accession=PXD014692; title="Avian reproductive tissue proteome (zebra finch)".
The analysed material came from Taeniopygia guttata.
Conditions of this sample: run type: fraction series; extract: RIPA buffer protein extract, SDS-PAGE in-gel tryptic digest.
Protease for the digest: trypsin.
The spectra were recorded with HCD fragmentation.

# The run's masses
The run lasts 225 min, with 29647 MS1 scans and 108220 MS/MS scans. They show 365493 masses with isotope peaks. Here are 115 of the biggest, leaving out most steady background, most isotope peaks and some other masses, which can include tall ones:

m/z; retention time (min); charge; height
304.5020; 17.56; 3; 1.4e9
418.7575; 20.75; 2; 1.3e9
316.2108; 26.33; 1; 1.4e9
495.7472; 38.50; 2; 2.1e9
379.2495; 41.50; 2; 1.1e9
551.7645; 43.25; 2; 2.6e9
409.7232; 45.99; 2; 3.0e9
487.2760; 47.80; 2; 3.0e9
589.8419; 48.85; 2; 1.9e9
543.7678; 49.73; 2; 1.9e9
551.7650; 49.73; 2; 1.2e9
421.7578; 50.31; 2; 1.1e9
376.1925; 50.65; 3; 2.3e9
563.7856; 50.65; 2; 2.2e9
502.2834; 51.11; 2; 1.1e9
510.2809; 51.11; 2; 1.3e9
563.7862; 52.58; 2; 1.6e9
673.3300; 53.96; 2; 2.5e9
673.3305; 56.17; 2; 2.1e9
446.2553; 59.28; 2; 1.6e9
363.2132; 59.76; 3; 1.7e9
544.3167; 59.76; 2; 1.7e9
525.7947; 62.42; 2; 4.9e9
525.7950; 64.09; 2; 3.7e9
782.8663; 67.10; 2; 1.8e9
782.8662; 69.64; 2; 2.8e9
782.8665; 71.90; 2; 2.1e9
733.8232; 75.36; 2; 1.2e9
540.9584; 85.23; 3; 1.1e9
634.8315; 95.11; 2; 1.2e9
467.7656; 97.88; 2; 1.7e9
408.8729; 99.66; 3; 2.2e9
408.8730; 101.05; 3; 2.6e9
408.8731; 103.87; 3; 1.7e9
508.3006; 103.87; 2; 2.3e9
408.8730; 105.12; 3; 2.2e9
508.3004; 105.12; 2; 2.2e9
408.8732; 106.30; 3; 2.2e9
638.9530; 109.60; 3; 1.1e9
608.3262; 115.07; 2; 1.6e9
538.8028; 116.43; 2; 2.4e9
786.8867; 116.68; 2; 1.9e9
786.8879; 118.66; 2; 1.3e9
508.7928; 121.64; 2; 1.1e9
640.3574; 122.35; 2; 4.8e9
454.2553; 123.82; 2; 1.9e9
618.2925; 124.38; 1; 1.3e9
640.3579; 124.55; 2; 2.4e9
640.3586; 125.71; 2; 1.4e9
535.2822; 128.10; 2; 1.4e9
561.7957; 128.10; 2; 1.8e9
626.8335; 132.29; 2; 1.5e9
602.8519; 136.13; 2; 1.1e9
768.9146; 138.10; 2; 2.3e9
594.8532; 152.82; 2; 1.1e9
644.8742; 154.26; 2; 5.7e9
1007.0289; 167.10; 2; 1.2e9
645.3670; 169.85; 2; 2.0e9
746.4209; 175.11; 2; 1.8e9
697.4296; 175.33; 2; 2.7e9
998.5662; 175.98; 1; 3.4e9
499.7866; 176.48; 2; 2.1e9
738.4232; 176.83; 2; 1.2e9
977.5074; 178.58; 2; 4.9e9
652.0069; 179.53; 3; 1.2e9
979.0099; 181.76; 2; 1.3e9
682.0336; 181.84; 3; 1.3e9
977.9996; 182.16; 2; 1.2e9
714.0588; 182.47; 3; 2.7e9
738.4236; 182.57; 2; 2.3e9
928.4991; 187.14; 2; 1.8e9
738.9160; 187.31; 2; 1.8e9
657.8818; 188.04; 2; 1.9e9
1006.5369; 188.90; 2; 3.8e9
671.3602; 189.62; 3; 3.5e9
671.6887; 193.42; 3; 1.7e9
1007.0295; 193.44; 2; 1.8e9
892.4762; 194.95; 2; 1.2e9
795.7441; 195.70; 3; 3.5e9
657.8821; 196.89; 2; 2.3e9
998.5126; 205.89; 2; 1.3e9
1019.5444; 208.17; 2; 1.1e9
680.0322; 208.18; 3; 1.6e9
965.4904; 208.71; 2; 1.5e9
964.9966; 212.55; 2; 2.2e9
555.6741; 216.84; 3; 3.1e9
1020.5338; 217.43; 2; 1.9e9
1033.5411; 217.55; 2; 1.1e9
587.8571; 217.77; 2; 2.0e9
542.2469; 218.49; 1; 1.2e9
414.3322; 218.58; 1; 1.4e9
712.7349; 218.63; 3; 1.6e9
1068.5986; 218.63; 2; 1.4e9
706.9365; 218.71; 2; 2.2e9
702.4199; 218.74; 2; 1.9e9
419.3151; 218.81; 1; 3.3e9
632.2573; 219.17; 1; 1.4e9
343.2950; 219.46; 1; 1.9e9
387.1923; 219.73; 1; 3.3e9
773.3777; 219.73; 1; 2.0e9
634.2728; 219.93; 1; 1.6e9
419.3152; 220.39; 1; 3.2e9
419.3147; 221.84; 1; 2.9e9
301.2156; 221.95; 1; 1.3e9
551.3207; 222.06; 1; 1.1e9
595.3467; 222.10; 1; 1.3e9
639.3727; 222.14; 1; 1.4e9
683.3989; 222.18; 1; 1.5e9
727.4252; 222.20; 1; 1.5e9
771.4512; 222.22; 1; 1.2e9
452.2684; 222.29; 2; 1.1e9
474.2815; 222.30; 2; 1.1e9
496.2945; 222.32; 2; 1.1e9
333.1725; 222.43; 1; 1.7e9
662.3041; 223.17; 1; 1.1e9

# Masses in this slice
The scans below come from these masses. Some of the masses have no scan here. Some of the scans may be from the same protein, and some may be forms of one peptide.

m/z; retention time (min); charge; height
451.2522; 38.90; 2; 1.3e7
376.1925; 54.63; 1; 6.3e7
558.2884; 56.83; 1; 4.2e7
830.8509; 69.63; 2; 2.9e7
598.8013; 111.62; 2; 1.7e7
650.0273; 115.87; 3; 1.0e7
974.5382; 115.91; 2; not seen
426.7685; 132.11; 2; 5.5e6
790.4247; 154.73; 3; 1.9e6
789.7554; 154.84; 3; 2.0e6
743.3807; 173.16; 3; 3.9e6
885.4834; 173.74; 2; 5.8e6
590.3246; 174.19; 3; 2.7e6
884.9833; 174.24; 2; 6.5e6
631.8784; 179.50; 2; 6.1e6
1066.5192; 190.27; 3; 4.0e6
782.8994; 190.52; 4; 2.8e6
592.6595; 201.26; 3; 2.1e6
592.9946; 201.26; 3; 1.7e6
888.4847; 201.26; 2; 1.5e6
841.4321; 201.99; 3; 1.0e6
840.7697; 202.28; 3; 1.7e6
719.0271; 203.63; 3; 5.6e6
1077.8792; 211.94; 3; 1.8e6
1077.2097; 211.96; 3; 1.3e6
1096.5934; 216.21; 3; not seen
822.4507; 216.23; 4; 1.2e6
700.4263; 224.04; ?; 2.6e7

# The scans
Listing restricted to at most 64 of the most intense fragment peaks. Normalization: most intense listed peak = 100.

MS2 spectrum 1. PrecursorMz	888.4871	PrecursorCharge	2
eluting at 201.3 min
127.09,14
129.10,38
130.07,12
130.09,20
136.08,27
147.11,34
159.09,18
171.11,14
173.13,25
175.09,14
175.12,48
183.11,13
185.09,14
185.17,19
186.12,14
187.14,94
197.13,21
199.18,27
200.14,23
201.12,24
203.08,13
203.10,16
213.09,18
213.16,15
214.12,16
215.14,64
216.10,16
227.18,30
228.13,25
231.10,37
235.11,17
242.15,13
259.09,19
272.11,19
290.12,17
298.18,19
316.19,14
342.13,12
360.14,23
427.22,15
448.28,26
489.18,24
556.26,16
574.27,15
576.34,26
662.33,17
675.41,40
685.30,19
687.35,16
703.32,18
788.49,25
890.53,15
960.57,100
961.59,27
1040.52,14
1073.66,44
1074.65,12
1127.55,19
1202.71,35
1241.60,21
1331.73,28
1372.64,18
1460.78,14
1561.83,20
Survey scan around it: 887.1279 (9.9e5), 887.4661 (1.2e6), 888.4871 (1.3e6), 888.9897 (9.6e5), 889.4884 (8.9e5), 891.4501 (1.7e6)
Putative peptide: TLTEEEIATIVQSTLK (almost certain)
Assignments: y1 (147.11), y4 (448.28), y5 (576.34), y6 (675.41), y7 (788.49), y9 (960.57), y10 (1073.66), y11 (1202.71), y12 (1331.73), y13 (1460.78), y14 (1561.83), b2 (215.14), b3 (316.19), b5 (574.27), b6 (703.32), y1-H2O (129.10), y1-NH3 (130.09), b2-H2O (197.13), b3-H2O (298.18), b4-H2O (427.22), b5-H2O (556.26), b6-H2O (685.30), a2 (187.14), internal IV-CO (185.17), internal VQ-CO (200.14), internal TE-CO (203.10), internal TE-H2O (213.09), internal IV (213.16), internal QS (216.10), internal VQ (228.13), internal TE (231.10), internal EE (259.09), internal TEE-H2O (342.13), internal TEE (360.14), internal TEEE (489.18)

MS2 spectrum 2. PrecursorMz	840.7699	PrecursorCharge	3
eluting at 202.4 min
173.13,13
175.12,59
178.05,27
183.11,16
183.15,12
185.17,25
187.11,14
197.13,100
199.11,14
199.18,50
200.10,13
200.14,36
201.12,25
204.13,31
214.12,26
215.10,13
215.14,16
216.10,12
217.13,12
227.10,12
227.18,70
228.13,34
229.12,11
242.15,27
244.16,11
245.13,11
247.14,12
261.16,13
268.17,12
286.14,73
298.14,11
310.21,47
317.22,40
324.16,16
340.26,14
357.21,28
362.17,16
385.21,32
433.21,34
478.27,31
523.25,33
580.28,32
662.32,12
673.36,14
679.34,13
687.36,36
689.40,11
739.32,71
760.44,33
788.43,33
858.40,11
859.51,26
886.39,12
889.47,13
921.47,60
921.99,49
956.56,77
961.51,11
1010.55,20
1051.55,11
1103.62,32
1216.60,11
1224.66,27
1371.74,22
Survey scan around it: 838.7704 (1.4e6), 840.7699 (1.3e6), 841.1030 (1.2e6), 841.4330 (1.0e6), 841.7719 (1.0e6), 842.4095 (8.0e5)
Putative peptide: AVDVFFPPEAQTDFPVAMQIGIK (highly likely)
Assignments: y3 (317.22), y6 (689.40), y7 (760.44), y8 (859.51), y9 (956.56), y10 (1103.62), y17(2+) (921.47), b3 (286.14), b4 (385.21), b6 (679.34), y22-NH3(2+) (1216.60), a4 (357.21), internal PVA (268.17), internal PPE (324.16), internal DVF (362.17), internal PPEAQ (523.25)

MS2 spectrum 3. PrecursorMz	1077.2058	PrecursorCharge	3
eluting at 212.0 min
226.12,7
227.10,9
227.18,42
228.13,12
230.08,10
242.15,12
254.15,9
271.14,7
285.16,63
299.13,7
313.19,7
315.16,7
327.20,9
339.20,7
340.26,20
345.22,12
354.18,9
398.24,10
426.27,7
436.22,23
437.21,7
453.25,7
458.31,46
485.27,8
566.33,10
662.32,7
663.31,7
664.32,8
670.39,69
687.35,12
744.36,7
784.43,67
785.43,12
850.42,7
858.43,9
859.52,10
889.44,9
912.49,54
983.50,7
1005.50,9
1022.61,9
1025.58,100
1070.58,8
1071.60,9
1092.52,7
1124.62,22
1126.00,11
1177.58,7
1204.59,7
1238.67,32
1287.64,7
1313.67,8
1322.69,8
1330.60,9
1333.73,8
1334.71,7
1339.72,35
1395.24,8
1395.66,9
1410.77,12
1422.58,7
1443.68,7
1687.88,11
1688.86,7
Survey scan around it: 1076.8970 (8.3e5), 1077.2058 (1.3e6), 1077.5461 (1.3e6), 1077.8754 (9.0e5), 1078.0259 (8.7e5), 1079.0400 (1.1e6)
Putative peptide: GQVLSVC(cam)VEEDNIVNYATNVLQNPDLGLR (almost certain)
Assignments: y3 (345.22), y4 (458.31), y6 (670.39), y7 (784.43), y8 (912.49), y9 (1025.58), y11 (1238.67), y12 (1339.72), y13 (1410.77), y15 (1687.88), b3 (285.16), b4 (398.24), b5 (485.27), b12 (1330.60), b13 (1443.68), y12-NH3 (1322.69), b6-H2O (566.33), internal QV (228.13), internal DN (230.08), internal LQ (242.15), internal TNV (315.16), internal NIV (327.20), internal LQNP (453.25)

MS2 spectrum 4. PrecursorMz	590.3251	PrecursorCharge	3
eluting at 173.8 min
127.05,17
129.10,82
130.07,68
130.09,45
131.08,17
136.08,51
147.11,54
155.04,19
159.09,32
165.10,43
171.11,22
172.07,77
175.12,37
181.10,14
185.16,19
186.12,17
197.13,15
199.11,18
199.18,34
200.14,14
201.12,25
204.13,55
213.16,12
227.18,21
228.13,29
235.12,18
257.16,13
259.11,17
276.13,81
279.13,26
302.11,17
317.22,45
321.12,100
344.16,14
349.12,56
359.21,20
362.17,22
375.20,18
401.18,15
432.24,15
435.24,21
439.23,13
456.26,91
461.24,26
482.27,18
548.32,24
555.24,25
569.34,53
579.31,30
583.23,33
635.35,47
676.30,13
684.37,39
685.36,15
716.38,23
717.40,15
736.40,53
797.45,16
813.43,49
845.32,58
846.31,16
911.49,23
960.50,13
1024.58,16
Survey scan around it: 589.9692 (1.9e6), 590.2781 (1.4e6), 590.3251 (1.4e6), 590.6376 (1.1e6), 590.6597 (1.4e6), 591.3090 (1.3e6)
Putative peptide: GNIPTYVINLDLPPSR (almost certain)
Assignments: y1 (175.12), y3 (359.21), y4 (456.26), y5 (569.34), y6 (684.37), y7 (797.45), y8 (911.49), y9 (1024.58), b2 (172.07), y4-NH3 (439.23), y11-NH3(2+) (635.35), b2-NH3 (155.04), a3 (257.16), internal PTY-H2O (344.16), internal PTY (362.17), internal PTYV (461.24), imm. Y (136.08)

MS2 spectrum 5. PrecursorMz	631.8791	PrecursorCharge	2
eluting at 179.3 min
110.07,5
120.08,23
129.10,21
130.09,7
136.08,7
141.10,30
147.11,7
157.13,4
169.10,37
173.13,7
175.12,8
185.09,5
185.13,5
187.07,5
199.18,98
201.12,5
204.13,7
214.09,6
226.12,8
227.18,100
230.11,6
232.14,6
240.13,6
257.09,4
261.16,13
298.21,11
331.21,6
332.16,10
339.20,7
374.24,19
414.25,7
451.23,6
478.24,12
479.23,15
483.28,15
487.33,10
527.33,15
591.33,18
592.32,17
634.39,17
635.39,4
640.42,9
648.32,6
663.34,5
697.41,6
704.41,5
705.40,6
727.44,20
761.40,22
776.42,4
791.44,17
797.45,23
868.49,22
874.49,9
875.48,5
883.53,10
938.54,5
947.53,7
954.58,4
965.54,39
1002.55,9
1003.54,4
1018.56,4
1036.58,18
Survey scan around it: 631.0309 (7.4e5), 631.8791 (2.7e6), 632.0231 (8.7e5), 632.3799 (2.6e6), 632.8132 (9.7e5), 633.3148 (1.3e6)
Putative peptide: LLAPAYFILGGK (almost certain)
Assignments: y1 (147.11), y2 (204.13), y3 (261.16), y4 (374.24), y5 (487.33), y6 (634.39), y7 (797.45), y8 (868.49), y9 (965.54), y9(2+) (483.28), y10 (1036.58), b2 (227.18), b3 (298.21), y1-H2O (129.10), y1-NH3 (130.09), a2 (199.18), internal AP-CO (141.10), internal LA-CO (157.13), internal AP (169.10), internal LA (185.13), internal APA (240.13), internal PAY (332.16), internal PAYF (479.23), internal PAYFI (592.32), internal PAYFIL (705.40), imm. F (120.08), imm. Y (136.08)
Probable co-eluting peptide: KFM(ox)PAGLIAGVSLLM(ox)VGR (3+, m/z 631.35): y1 (175.12), y2 (232.14), y3 (331.21), y4 (478.24), y5 (591.33), b6 (648.32), y6 (704.41), b7 (761.40), y7 (791.44), b8 (874.49), y9 (947.53), b10 (1002.55)

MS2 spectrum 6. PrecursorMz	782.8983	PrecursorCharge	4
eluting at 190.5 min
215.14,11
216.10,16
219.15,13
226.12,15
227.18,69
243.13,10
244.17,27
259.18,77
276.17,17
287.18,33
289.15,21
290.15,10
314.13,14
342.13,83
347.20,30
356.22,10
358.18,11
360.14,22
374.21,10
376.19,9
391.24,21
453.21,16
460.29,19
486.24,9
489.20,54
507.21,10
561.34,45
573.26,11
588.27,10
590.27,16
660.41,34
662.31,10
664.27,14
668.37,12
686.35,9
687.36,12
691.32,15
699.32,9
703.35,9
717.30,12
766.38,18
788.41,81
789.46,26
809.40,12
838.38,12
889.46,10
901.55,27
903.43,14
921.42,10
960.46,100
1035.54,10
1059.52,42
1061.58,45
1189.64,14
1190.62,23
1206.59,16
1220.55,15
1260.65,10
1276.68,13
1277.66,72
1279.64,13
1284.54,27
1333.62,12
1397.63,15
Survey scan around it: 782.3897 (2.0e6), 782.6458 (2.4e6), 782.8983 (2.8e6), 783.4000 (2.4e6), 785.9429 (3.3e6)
Putative peptide: LLEMNLIHAPQVADAILGNQM(ox)FTHYDR selected as M+2 (highly likely)
Assignments: y2 (290.15), y3 (453.21), y4 (590.27), y5 (691.32), y6 (838.38), y10 (1284.54), y11 (1397.63), y11(2+) (699.32), b2 (227.18), b3 (356.22), y7-CH4SO (921.42), y10-CH4SO (1220.55), b23-NH3(2+) (1260.65)

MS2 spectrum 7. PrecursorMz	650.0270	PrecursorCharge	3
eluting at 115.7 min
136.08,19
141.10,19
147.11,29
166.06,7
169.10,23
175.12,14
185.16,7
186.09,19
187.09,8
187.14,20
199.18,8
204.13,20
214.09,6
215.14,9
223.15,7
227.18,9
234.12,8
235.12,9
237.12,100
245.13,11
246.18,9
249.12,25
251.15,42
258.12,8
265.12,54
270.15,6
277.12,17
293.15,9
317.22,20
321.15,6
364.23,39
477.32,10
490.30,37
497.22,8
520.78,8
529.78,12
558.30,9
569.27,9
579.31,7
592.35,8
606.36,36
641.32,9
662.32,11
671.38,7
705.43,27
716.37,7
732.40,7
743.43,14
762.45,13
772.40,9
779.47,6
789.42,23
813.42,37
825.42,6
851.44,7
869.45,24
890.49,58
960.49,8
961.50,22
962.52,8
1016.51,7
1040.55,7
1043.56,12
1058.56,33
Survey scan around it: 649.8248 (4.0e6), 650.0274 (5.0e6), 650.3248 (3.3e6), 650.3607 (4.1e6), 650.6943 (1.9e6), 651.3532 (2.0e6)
Putative peptide: LHIIEVGQPATGNQPFVK (almost certain)
Assignments: y1 (147.11), y2 (246.18), y4 (490.30), y6 (732.40), y7 (789.42), y9 (961.50), y10 (1058.56), y10(2+) (529.78), b2 (251.15), b3 (364.23), b4 (477.32), b5 (606.36), b6 (705.43), b7 (762.45), y7-NH3 (772.40), y10-H2O (1040.55), y10-H2O(2+) (520.78), a2 (223.15), internal PAT (270.15)

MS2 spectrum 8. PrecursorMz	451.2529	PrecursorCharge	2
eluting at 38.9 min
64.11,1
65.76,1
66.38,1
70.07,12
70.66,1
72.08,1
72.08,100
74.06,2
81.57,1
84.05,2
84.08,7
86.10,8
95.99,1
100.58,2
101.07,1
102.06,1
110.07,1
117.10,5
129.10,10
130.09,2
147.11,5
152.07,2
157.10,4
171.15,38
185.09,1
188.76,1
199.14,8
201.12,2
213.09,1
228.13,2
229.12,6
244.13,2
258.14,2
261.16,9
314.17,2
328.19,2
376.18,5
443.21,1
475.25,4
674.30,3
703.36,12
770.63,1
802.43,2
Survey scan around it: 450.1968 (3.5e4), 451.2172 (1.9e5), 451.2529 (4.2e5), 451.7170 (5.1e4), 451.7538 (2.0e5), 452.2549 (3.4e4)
Putative peptide: VVDIVDNK (almost certain)
Assignments: y1 (147.11), y2 (261.16), y3 (376.18), y4 (475.25), y6 (703.36), y7 (802.43), b2 (199.14), b3 (314.17), y1-H2O (129.10), y1-NH3 (130.09), y2-NH3 (244.13), a2 (171.15), internal DI-CO (201.12), internal DI (229.12), internal VDI (328.19), internal DIVD (443.21), imm. V (72.08), imm. K-NH3 (84.08), imm. L/I (86.10)

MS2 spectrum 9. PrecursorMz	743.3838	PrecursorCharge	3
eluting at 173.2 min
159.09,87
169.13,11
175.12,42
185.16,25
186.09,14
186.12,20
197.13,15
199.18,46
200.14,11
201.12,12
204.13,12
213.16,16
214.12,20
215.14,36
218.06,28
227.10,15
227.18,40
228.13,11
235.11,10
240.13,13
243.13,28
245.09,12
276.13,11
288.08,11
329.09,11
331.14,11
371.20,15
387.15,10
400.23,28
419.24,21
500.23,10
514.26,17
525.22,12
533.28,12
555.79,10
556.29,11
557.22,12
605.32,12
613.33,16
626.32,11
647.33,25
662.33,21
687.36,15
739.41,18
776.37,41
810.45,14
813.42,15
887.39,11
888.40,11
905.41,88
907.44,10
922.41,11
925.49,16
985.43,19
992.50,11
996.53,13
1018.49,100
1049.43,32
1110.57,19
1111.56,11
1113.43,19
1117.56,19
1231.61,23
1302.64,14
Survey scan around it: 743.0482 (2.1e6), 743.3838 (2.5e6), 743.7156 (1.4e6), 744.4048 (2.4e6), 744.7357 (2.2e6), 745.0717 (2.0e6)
Putative peptide: RKDPELWANVLEENNPFR selected as M+1 (almost certain)
Assignments: y1 (175.12), y3 (419.24), y4 (533.28), y5 (647.33), y6 (776.37), y7 (905.41), y8 (1018.49), y9 (1117.56), y10 (1231.61), y11 (1302.64), b3 (400.23), b5 (626.32), b6 (739.41), b7 (925.49), b8 (996.53), b9 (1110.57), b9(2+) (555.79), b10(2+) (605.32), y7-H2O (887.39), internal VL-CO (185.16), internal AN (186.09), internal NV-CO (186.12), internal VL (213.16), internal NV (214.12), internal EL-CO (215.14), internal PE (227.10), internal EL (243.13), imm. W (159.09), b9(2+)+i (556.29), y7-H2O+i (888.40)

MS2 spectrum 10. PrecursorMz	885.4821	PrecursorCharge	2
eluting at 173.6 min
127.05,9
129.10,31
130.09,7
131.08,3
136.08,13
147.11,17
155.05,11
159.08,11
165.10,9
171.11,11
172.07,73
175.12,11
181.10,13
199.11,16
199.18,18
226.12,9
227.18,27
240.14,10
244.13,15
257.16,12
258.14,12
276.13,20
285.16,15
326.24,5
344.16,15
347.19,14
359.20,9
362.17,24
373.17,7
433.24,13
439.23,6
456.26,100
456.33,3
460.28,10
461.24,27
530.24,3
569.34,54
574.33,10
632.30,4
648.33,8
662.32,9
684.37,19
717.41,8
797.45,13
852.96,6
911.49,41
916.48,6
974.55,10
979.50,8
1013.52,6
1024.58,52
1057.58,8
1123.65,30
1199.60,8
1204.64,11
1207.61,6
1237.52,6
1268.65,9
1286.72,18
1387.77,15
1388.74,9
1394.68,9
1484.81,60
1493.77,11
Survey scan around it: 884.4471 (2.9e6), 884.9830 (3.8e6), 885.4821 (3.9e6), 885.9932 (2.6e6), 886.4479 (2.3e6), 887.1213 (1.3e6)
Putative peptide: GNIPTYVINLDLPPSR selected as M+1 (almost certain)
Assignments: y1 (175.12), y3 (359.20), y4 (456.26), y5 (569.34), y6 (684.37), y7 (797.45), y8 (911.49), y9 (1024.58), y10 (1123.65), y11 (1286.72), y12 (1387.77), y13 (1484.81), b2 (172.07), b3 (285.16), y4-NH3 (439.23), b2-NH3 (155.05), a3 (257.16), internal PT-CO (171.11), internal PT-H2O (181.10), internal PT (199.11), internal PTY-H2O (344.16), internal PTY (362.17), internal PTYV (461.24), internal PTYVI (574.33), imm. Y (136.08)

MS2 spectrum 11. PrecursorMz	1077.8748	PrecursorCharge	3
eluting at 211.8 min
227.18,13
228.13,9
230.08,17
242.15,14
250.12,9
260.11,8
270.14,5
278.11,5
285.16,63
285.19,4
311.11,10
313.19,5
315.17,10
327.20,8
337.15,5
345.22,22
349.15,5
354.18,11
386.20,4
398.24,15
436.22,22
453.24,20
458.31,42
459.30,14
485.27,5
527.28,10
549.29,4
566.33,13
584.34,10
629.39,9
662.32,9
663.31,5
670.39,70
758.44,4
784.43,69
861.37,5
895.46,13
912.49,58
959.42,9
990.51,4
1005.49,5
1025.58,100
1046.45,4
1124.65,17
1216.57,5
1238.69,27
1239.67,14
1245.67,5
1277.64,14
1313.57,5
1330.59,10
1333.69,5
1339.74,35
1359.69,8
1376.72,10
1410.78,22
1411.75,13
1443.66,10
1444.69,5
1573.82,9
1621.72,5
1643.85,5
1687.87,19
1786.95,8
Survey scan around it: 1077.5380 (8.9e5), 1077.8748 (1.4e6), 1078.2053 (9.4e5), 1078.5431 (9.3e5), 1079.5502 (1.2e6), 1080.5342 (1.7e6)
Putative peptide: GQVLSVC(cam)VEEDNIVNYATNVLQNPDLGLR selected as M+2 (highly likely)
Assignments: y3 (345.22), y4 (458.31), y6 (670.39), y7 (784.43), y8 (912.49), y9 (1025.58), y10 (1124.65), y11 (1238.69), y12 (1339.74), y13 (1410.78), y14 (1573.82), y15 (1687.87), y16 (1786.95), b3 (285.16), b4 (398.24), b5 (485.27), b6 (584.34), b11 (1216.57), b12 (1330.59), b13 (1443.66), y8-NH3 (895.46), b6-H2O (566.33), b12-NH3 (1313.57), internal QV (228.13), internal LQ (242.15), internal NY-CO (250.12), internal VC(cam) (260.11), internal NY (278.11), internal TNV (315.17), internal NIV (327.20), internal NYA (349.15), internal ATNV (386.20), internal LQNP (453.24)

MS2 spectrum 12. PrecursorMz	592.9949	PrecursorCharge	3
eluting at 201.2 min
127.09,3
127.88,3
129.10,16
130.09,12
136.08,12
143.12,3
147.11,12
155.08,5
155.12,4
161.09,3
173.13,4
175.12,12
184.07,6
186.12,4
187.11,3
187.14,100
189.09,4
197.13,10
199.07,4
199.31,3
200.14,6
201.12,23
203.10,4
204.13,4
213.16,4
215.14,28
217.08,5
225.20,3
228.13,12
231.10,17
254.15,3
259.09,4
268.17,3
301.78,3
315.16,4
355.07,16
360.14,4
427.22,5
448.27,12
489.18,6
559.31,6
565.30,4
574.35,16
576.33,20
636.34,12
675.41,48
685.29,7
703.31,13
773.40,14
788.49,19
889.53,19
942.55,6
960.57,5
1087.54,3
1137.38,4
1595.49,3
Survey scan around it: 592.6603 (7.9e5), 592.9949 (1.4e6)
Putative peptide: TLTEEEIATIVQSTLK selected as M+1 (almost certain)
Assignments: y1 (147.11), y4 (448.27), y5 (576.33), y6 (675.41), y7 (788.49), y8 (889.53), y9 (960.57), b2 (215.14), b6 (703.31), y1-H2O (129.10), y1-NH3 (130.09), y5-NH3 (559.31), y9-H2O (942.55), b2-H2O (197.13), b4-H2O (427.22), b6-H2O (685.29), a2 (187.14), internal ST (189.09), internal VQ-CO (200.14), internal TE-CO (203.10), internal IV (213.16), internal VQ (228.13), internal TE (231.10), internal EE (259.09), internal TEE (360.14), internal TEEE (489.18)

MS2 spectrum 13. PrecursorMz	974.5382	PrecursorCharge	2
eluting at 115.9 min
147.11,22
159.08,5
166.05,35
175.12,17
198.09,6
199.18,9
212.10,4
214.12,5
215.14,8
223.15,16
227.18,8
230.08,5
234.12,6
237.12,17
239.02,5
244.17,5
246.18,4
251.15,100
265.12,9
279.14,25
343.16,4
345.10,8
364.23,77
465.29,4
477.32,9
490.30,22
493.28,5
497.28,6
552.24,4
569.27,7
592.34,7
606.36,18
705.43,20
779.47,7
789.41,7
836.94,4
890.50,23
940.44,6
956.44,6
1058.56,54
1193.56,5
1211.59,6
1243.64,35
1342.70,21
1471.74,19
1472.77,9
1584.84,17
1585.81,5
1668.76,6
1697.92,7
Same neutral mass as scan 7, in a different charge state and at about the same time. Recurring here: scan 7's b4, b5, b6, y1, y2, y4, y7 and y10.
Putative peptide: LHIIEVGQPATGNQPFVK (almost certain)
Assignments: y1 (147.11), y2 (246.18), y4 (490.30), y7 (789.41), y10 (1058.56), y12 (1243.64), y13 (1342.70), y14 (1471.74), y15 (1584.84), y16 (1697.92), b2 (251.15), b3 (364.23), b4 (477.32), b5 (606.36), b6 (705.43), a2 (223.15), internal TG (159.08), internal II-CO (199.18), internal II (227.18), internal HIIE (493.28), internal PATGNQ (569.27)

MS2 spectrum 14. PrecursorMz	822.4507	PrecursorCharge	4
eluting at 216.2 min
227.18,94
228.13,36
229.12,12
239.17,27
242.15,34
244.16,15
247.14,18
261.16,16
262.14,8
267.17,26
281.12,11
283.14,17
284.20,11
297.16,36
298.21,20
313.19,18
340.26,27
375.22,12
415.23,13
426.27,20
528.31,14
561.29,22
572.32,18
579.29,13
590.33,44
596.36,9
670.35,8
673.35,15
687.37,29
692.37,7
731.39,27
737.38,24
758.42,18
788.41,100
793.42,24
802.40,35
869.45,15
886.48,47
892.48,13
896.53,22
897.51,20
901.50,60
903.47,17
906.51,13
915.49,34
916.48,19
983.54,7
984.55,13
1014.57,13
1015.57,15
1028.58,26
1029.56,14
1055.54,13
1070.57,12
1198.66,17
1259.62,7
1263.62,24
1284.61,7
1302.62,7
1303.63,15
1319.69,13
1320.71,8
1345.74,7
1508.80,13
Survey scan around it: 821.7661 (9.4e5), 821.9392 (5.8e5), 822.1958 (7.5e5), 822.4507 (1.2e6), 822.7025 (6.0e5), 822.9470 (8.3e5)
Putative peptide: KFQSVPAQPGQASPLLQYFGILLDQGQLNK selected as M+1 (highly likely)
Assignments: y2 (261.16), y6 (687.37), y7 (802.40), y8 (915.49), y9 (1028.58), y11 (1198.66), y12 (1345.74), y13 (1508.80), b5 (590.33), b7 (758.42), b8 (886.48), b9 (983.54), b5-H2O (572.32), b6-NH3 (670.35), b8-NH3 (869.45), internal QPG (283.14), internal GIL (284.20), internal PAQ (297.16), internal ILL (340.26), internal PAQPGQ (579.29), b9+i (984.55)

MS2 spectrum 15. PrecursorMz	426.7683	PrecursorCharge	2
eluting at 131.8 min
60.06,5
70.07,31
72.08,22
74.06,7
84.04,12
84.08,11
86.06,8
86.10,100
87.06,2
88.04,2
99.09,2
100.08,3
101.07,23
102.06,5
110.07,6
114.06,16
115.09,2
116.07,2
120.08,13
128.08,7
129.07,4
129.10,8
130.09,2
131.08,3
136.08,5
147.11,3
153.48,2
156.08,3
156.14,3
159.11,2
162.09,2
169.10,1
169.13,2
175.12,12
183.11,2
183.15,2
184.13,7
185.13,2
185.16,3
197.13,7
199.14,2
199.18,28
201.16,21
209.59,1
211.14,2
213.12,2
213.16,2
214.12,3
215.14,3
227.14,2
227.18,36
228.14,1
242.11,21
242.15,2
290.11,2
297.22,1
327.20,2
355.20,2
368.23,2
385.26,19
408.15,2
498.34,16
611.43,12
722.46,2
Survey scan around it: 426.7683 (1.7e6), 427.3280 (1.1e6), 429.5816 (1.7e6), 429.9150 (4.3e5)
Putative peptide: (ac)-AQILPIR (about even)
Assignments: y1 (175.12), y3 (385.26), y4 (498.34), y5 (611.43), b1 (114.06), b2 (242.11), b3 (355.20), y3-NH3 (368.23), a1 (86.06), a2 (214.12), internal LP-CO (183.15), internal IL-CO (199.18), internal LP (211.14), internal IL (227.18), internal QI (242.15), imm. P (70.07), imm. Q-NH3 (84.04), imm. L/I (86.10), imm. Q (101.07)

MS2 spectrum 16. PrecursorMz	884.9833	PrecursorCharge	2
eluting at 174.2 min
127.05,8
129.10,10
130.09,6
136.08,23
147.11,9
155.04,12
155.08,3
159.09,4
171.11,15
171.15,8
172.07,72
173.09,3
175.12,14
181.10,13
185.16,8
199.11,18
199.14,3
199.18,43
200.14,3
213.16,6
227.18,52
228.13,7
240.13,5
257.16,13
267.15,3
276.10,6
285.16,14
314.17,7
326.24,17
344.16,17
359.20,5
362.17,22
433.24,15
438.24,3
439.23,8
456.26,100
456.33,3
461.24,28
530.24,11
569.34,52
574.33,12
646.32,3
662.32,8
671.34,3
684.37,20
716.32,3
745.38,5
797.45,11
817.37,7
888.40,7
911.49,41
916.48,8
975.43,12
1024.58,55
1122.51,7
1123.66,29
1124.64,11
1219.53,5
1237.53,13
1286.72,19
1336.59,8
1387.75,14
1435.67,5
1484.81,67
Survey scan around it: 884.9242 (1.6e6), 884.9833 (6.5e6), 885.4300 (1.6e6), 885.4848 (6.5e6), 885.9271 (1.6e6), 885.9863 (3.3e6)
The same neutral mass as scan 4, at another charge and at about the same time. The peaks in common include scan 4's y1, y3, y4, y5, y6, y7, y8 and y9.
Putative peptide: GNIPTYVINLDLPPSR (almost certain)
Assignments: y1 (175.12), y3 (359.20), y4 (456.26), y5 (569.34), y6 (684.37), y7 (797.45), y8 (911.49), y9 (1024.58), y10 (1123.66), y11 (1286.72), y12 (1387.75), y13 (1484.81), b2 (172.07), b3 (285.16), b6 (646.32), b7 (745.38), y4-H2O (438.24), y4-NH3 (439.23), b2-NH3 (155.04), b3-H2O (267.15), a3 (257.16), internal PT-CO (171.11), internal PT-H2O (181.10), internal VI-CO (185.16), internal PT (199.11), internal NI-CO (200.14), internal VI (213.16), internal NI (228.13), internal PTY-H2O (344.16), internal PTY (362.17), internal PTYV (461.24), internal PTYVI (574.33), imm. Y (136.08)

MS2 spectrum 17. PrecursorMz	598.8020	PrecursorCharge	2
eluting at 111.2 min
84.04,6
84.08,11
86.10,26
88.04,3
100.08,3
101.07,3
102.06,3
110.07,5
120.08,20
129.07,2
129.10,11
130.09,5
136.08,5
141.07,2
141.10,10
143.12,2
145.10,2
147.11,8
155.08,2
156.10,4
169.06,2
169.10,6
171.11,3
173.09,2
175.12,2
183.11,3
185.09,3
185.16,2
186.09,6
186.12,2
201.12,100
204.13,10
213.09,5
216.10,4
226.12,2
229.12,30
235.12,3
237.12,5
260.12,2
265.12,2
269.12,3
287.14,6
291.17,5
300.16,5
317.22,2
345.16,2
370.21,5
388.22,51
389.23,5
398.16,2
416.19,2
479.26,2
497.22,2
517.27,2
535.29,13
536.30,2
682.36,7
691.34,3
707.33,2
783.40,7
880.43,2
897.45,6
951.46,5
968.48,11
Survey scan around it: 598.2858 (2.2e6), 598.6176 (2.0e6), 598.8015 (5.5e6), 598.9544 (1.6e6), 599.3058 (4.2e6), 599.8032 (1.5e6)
Putative peptide: DIANTFFPSGK (almost certain)
Assignments: y1 (147.11), y2 (204.13), y3 (291.17), y4 (388.22), y5 (535.29), y6 (682.36), y7 (783.40), y8 (897.45), y9 (968.48), b2 (229.12), b3 (300.16), y1-H2O (129.10), y1-NH3 (130.09), y2-H2O (186.12), y4-H2O (370.21), y5-H2O (517.27), y9-NH3 (951.46), a1 (88.04), a2 (201.12), internal PS (185.09), internal AN (186.09), internal NT (216.10), internal ANT-H2O (269.12), internal ANT (287.14), imm. K-NH3 (84.08), imm. L/I (86.10), imm. F (120.08)

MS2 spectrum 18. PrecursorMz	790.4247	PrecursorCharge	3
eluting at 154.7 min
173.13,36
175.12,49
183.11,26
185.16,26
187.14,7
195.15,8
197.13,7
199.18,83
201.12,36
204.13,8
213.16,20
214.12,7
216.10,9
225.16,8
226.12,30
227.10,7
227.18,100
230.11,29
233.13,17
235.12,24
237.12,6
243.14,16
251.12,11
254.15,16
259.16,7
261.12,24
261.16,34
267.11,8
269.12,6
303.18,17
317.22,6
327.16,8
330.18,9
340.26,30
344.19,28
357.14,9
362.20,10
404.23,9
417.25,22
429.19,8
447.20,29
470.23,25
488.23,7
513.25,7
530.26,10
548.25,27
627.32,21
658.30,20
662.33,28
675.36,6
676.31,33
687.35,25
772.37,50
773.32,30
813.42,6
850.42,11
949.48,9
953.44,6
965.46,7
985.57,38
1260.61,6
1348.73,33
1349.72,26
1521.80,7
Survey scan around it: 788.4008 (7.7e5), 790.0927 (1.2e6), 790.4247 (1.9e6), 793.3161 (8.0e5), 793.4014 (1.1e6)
Putative peptide: ISADTIFVTAPHEPTSGIIGVNK selected as M+2 (highly likely)
Assignments: y2 (261.16), y4 (417.25), y10 (985.57), y13 (1348.73), b2 (201.12), b5 (488.23), b12(2+) (627.32), y2-H2O (243.14), b2-H2O (183.11), b3-H2O (254.15), b5-H2O (470.23), a2 (173.13), internal TIF (362.20)

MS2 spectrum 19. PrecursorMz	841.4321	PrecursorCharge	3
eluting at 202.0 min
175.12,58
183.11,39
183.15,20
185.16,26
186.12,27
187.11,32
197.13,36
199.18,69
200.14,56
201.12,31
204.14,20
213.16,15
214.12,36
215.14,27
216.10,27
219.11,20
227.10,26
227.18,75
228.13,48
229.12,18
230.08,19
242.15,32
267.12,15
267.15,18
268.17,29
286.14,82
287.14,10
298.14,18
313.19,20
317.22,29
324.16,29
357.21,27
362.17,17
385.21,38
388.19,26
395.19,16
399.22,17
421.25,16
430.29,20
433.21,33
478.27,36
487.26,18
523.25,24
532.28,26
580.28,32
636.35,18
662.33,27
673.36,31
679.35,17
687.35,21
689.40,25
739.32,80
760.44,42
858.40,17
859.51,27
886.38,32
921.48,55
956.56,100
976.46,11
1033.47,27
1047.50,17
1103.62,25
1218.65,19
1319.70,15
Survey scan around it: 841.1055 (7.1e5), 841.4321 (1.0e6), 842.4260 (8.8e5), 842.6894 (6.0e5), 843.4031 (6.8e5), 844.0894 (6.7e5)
Putative peptide: AVDVFFPPEAQTDFPVAMQIGIK selected as M+2 (almost certain)
Assignments: y3 (317.22), y4 (430.29), y6 (689.40), y7 (760.44), y8 (859.51), y9 (956.56), y10 (1103.62), y11 (1218.65), y12 (1319.70), y17(2+) (921.48), b3 (286.14), b4 (385.21), b5 (532.28), b6 (679.35), a4 (357.21), internal PVA (268.17), internal PEA (298.14), internal PPE (324.16), internal DVF (362.17), internal PPEA (395.19), internal PPEAQ (523.25)

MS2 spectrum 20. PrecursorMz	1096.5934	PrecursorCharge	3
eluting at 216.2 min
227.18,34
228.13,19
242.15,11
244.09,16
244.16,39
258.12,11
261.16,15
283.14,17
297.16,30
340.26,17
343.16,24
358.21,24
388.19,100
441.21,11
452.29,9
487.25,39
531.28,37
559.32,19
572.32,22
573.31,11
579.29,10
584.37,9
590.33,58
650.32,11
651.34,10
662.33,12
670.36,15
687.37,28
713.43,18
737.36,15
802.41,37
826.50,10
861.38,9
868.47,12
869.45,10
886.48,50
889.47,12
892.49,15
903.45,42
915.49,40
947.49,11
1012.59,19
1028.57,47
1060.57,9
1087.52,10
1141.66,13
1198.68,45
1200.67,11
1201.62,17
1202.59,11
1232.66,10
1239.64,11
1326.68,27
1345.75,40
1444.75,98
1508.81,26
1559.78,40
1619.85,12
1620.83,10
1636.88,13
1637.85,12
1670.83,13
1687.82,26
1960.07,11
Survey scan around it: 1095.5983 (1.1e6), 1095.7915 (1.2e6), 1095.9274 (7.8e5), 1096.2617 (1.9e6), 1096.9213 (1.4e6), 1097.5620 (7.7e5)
Putative peptide: KFQSVPAQPGQASPLLQYFGILLDQGQLNK selected as M+2 (almost certain)
Assignments: y2 (261.16), y5 (559.32), y7 (802.41), y8 (915.49), y9 (1028.57), y10 (1141.66), y11 (1198.68), y12 (1345.75), y13 (1508.81), y14 (1636.88), y17 (1960.07), b5 (590.33), b6 (687.37), b8 (886.48), b12 (1239.64), b13 (1326.68), y14-NH3 (1619.85), b5-H2O (572.32), b5-NH3 (573.31), b6-NH3 (670.36), b8-H2O (868.47), b8-NH3 (869.45), internal QPG (283.14), internal PAQ (297.16), internal ILL (340.26), internal PGQAS (441.21), internal PLLQ (452.29), internal PAQPGQ (579.29)

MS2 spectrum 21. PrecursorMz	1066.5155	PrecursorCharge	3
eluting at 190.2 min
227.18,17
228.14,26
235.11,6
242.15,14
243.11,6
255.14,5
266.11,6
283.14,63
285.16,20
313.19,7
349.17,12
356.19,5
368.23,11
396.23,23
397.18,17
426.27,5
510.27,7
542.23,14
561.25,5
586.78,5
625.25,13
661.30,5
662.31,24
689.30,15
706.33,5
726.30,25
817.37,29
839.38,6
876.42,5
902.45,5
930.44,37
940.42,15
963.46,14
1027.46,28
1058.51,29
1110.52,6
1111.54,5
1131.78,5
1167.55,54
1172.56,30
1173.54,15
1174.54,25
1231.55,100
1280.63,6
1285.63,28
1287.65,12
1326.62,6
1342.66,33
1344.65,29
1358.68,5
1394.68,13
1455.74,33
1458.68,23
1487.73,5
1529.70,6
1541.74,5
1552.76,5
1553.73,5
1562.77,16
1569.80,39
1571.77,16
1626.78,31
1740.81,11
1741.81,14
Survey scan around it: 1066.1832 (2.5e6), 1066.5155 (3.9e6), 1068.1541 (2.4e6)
Putative peptide: FQEHFQLQNLGINPANIGFSTLTM(ox)ESDK selected as M+2 (highly likely); FQEHFQLQNLGIN(deam)PANIGFSTLTM(ox)ESDK selected as M+1 (less likely)
Either deamidation, or the instrument picked a heavier isotope.
Assignments, taking the likeliest candidate: y3 (349.17), y5 (625.25), y6 (726.30), y7 (839.38), y8 (940.42), y9 (1027.46), y10 (1174.54), y11 (1231.55), y12 (1344.65), y13 (1458.68), y14 (1529.70), y15 (1626.78), y16 (1740.81), b4 (542.23), b5 (689.30), b6 (817.37), b7 (930.44), b8 (1058.51), b9 (1172.56), b9(2+) (586.78), b10 (1285.63), b11 (1342.66), b12 (1455.74), b13 (1569.80), y9-CH4SO (963.46), y11-CH4SO (1167.55), y12-CH4SO (1280.63), y12-H2O (1326.62), y13-CH4SO (1394.68), y15-CH4SO (1562.77), b13-NH3 (1552.76), a7 (902.45), internal NL (228.14), internal FS (235.11), internal QL (242.15), internal QN (243.11), internal NPA (283.14), internal NLG (285.16), internal LQN (356.19), internal NPAN (397.18), y16+i (1741.81)

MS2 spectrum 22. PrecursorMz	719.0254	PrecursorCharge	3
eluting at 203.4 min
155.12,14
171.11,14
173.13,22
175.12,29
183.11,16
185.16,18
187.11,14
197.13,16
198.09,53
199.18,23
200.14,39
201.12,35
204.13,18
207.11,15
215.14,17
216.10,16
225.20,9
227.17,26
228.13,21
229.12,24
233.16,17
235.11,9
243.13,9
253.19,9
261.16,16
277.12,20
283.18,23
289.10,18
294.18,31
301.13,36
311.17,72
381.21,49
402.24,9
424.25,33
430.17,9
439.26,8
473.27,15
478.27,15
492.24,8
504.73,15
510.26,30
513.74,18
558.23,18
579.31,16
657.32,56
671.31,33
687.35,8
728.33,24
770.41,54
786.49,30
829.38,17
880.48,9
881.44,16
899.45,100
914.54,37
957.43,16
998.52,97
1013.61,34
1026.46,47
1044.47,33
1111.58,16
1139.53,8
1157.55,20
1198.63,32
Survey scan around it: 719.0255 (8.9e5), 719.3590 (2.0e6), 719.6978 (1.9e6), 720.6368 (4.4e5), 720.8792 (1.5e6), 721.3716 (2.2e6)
Putative peptide: YHEQLGTQSLVELFESFK (almost certain)
Assignments: y2 (294.18), y3 (381.21), y4 (510.26), y5 (657.32), y6 (770.41), y7 (899.45), y8 (998.52), y10 (1198.63), b2 (301.13), b3 (430.17), b4 (558.23), b5 (671.31), b6 (728.33), b7 (829.38), b8 (957.43), b9 (1044.47), b10 (1157.55), y4-H2O (492.24), y7-H2O (881.44), b9-H2O (1026.46), b9-H2O(2+) (513.74), b10-H2O (1139.53), internal LG (171.11), internal SL-CO (173.13), internal SL-H2O (183.11), internal QS-H2O (198.09), internal SL (201.12), internal SF-CO (207.11), internal EL-CO (215.14), internal QS (216.10), internal VE (229.12), internal LF-CO (233.16), internal SF (235.11), internal EL (243.13), internal LF (261.16), internal FE (277.12)

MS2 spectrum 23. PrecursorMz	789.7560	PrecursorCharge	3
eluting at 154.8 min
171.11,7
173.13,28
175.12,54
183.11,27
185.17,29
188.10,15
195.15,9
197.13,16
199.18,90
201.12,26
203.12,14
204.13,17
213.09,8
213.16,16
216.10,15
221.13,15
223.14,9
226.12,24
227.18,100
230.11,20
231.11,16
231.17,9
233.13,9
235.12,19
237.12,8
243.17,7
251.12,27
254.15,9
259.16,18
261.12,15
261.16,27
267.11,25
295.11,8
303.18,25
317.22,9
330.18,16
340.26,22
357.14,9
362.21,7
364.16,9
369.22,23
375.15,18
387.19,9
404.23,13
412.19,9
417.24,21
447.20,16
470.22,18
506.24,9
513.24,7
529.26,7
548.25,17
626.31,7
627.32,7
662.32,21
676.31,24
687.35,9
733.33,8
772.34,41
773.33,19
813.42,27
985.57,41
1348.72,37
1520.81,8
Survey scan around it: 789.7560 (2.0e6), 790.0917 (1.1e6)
Putative peptide: ISADTIFVTAPHEPTSGIIGVNK (highly likely)
Assignments: y2 (261.16), y4 (417.24), y10 (985.57), y13 (1348.72), y15 (1520.81), b2 (201.12), b12(2+) (627.32), b2-H2O (183.11), b3-H2O (254.15), b5-H2O (470.22), a2 (173.13), internal TIF (362.21), internal PHE (364.16), internal SADT (375.15)

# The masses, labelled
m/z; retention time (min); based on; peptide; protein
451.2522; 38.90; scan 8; VVDIVDNK; ASAH1
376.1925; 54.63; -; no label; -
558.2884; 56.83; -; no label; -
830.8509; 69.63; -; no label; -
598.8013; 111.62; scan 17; DIANTFFPSGK; ASAH1
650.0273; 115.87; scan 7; LHIIEVGQPATGNQPFVK; CLTCL1
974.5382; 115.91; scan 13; LHIIEVGQPATGNQPFVK; CLTCL1
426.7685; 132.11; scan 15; (ac)-AQILPIR (uncertain); CLTCL1, if the peptide is right
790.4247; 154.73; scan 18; ISADTIFVTAPHEPTSGIIGVNK selected as M+2; CLTCL1
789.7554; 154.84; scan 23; ISADTIFVTAPHEPTSGIIGVNK; CLTCL1
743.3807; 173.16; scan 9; RKDPELWANVLEENNPFR selected as M+1; CLTCL1
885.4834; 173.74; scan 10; GNIPTYVINLDLPPSR selected as M+1; ASAH1
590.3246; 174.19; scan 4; GNIPTYVINLDLPPSR; ASAH1
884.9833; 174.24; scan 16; GNIPTYVINLDLPPSR; ASAH1
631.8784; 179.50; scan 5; LLAPAYFILGGK; ASAH1
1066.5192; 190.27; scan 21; FQEHFQLQNLGINPANIGFSTLTM(ox)ESDK selected as M+2; CLTCL1
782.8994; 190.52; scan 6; LLEMNLIHAPQVADAILGNQM(ox)FTHYDR selected as M+2; CLTCL1
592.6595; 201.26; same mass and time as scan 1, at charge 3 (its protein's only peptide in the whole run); TLTEEEIATIVQSTLK; STK4 (rests on one peptide)
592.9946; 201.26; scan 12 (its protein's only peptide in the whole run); TLTEEEIATIVQSTLK selected as M+1; STK4 (rests on one peptide)
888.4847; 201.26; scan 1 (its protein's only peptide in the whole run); TLTEEEIATIVQSTLK; STK4 (rests on one peptide)
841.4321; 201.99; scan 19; AVDVFFPPEAQTDFPVAMQIGIK selected as M+2; CLTCL1
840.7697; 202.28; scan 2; AVDVFFPPEAQTDFPVAMQIGIK; CLTCL1
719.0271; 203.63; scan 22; YHEQLGTQSLVELFESFK; CLTCL1
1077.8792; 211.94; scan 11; GQVLSVC(cam)VEEDNIVNYATNVLQNPDLGLR selected as M+2; CLTCL1
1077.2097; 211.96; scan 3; GQVLSVC(cam)VEEDNIVNYATNVLQNPDLGLR; CLTCL1
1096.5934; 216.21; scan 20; KFQSVPAQPGQASPLLQYFGILLDQGQLNK selected as M+2; CLTCL1
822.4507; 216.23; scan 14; KFQSVPAQPGQASPLLQYFGILLDQGQLNK selected as M+1; CLTCL1
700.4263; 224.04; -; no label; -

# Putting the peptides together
- Scans 2, 3, 6, 7, 9, 11, 13, 14, 18, 19, 20, 21, 22 and 23: 9 peptides of Clathrin heavy chain (CLTCL1, A0A674GN64). These scans cover residues 9-36, 228-245, 247-269, 298-320, 322-350, 400-429, 584-610, 689-706 and 950-967 of its 1679 residues. Scan 15 may belong here too.
- Scans 4, 5, 8, 10, 16 and 17: 4 peptides of Acid ceramidase (ASAH1, H0Z9P7). These scans cover residues 59-74, 96-114 and 289-300 of its 390 residues.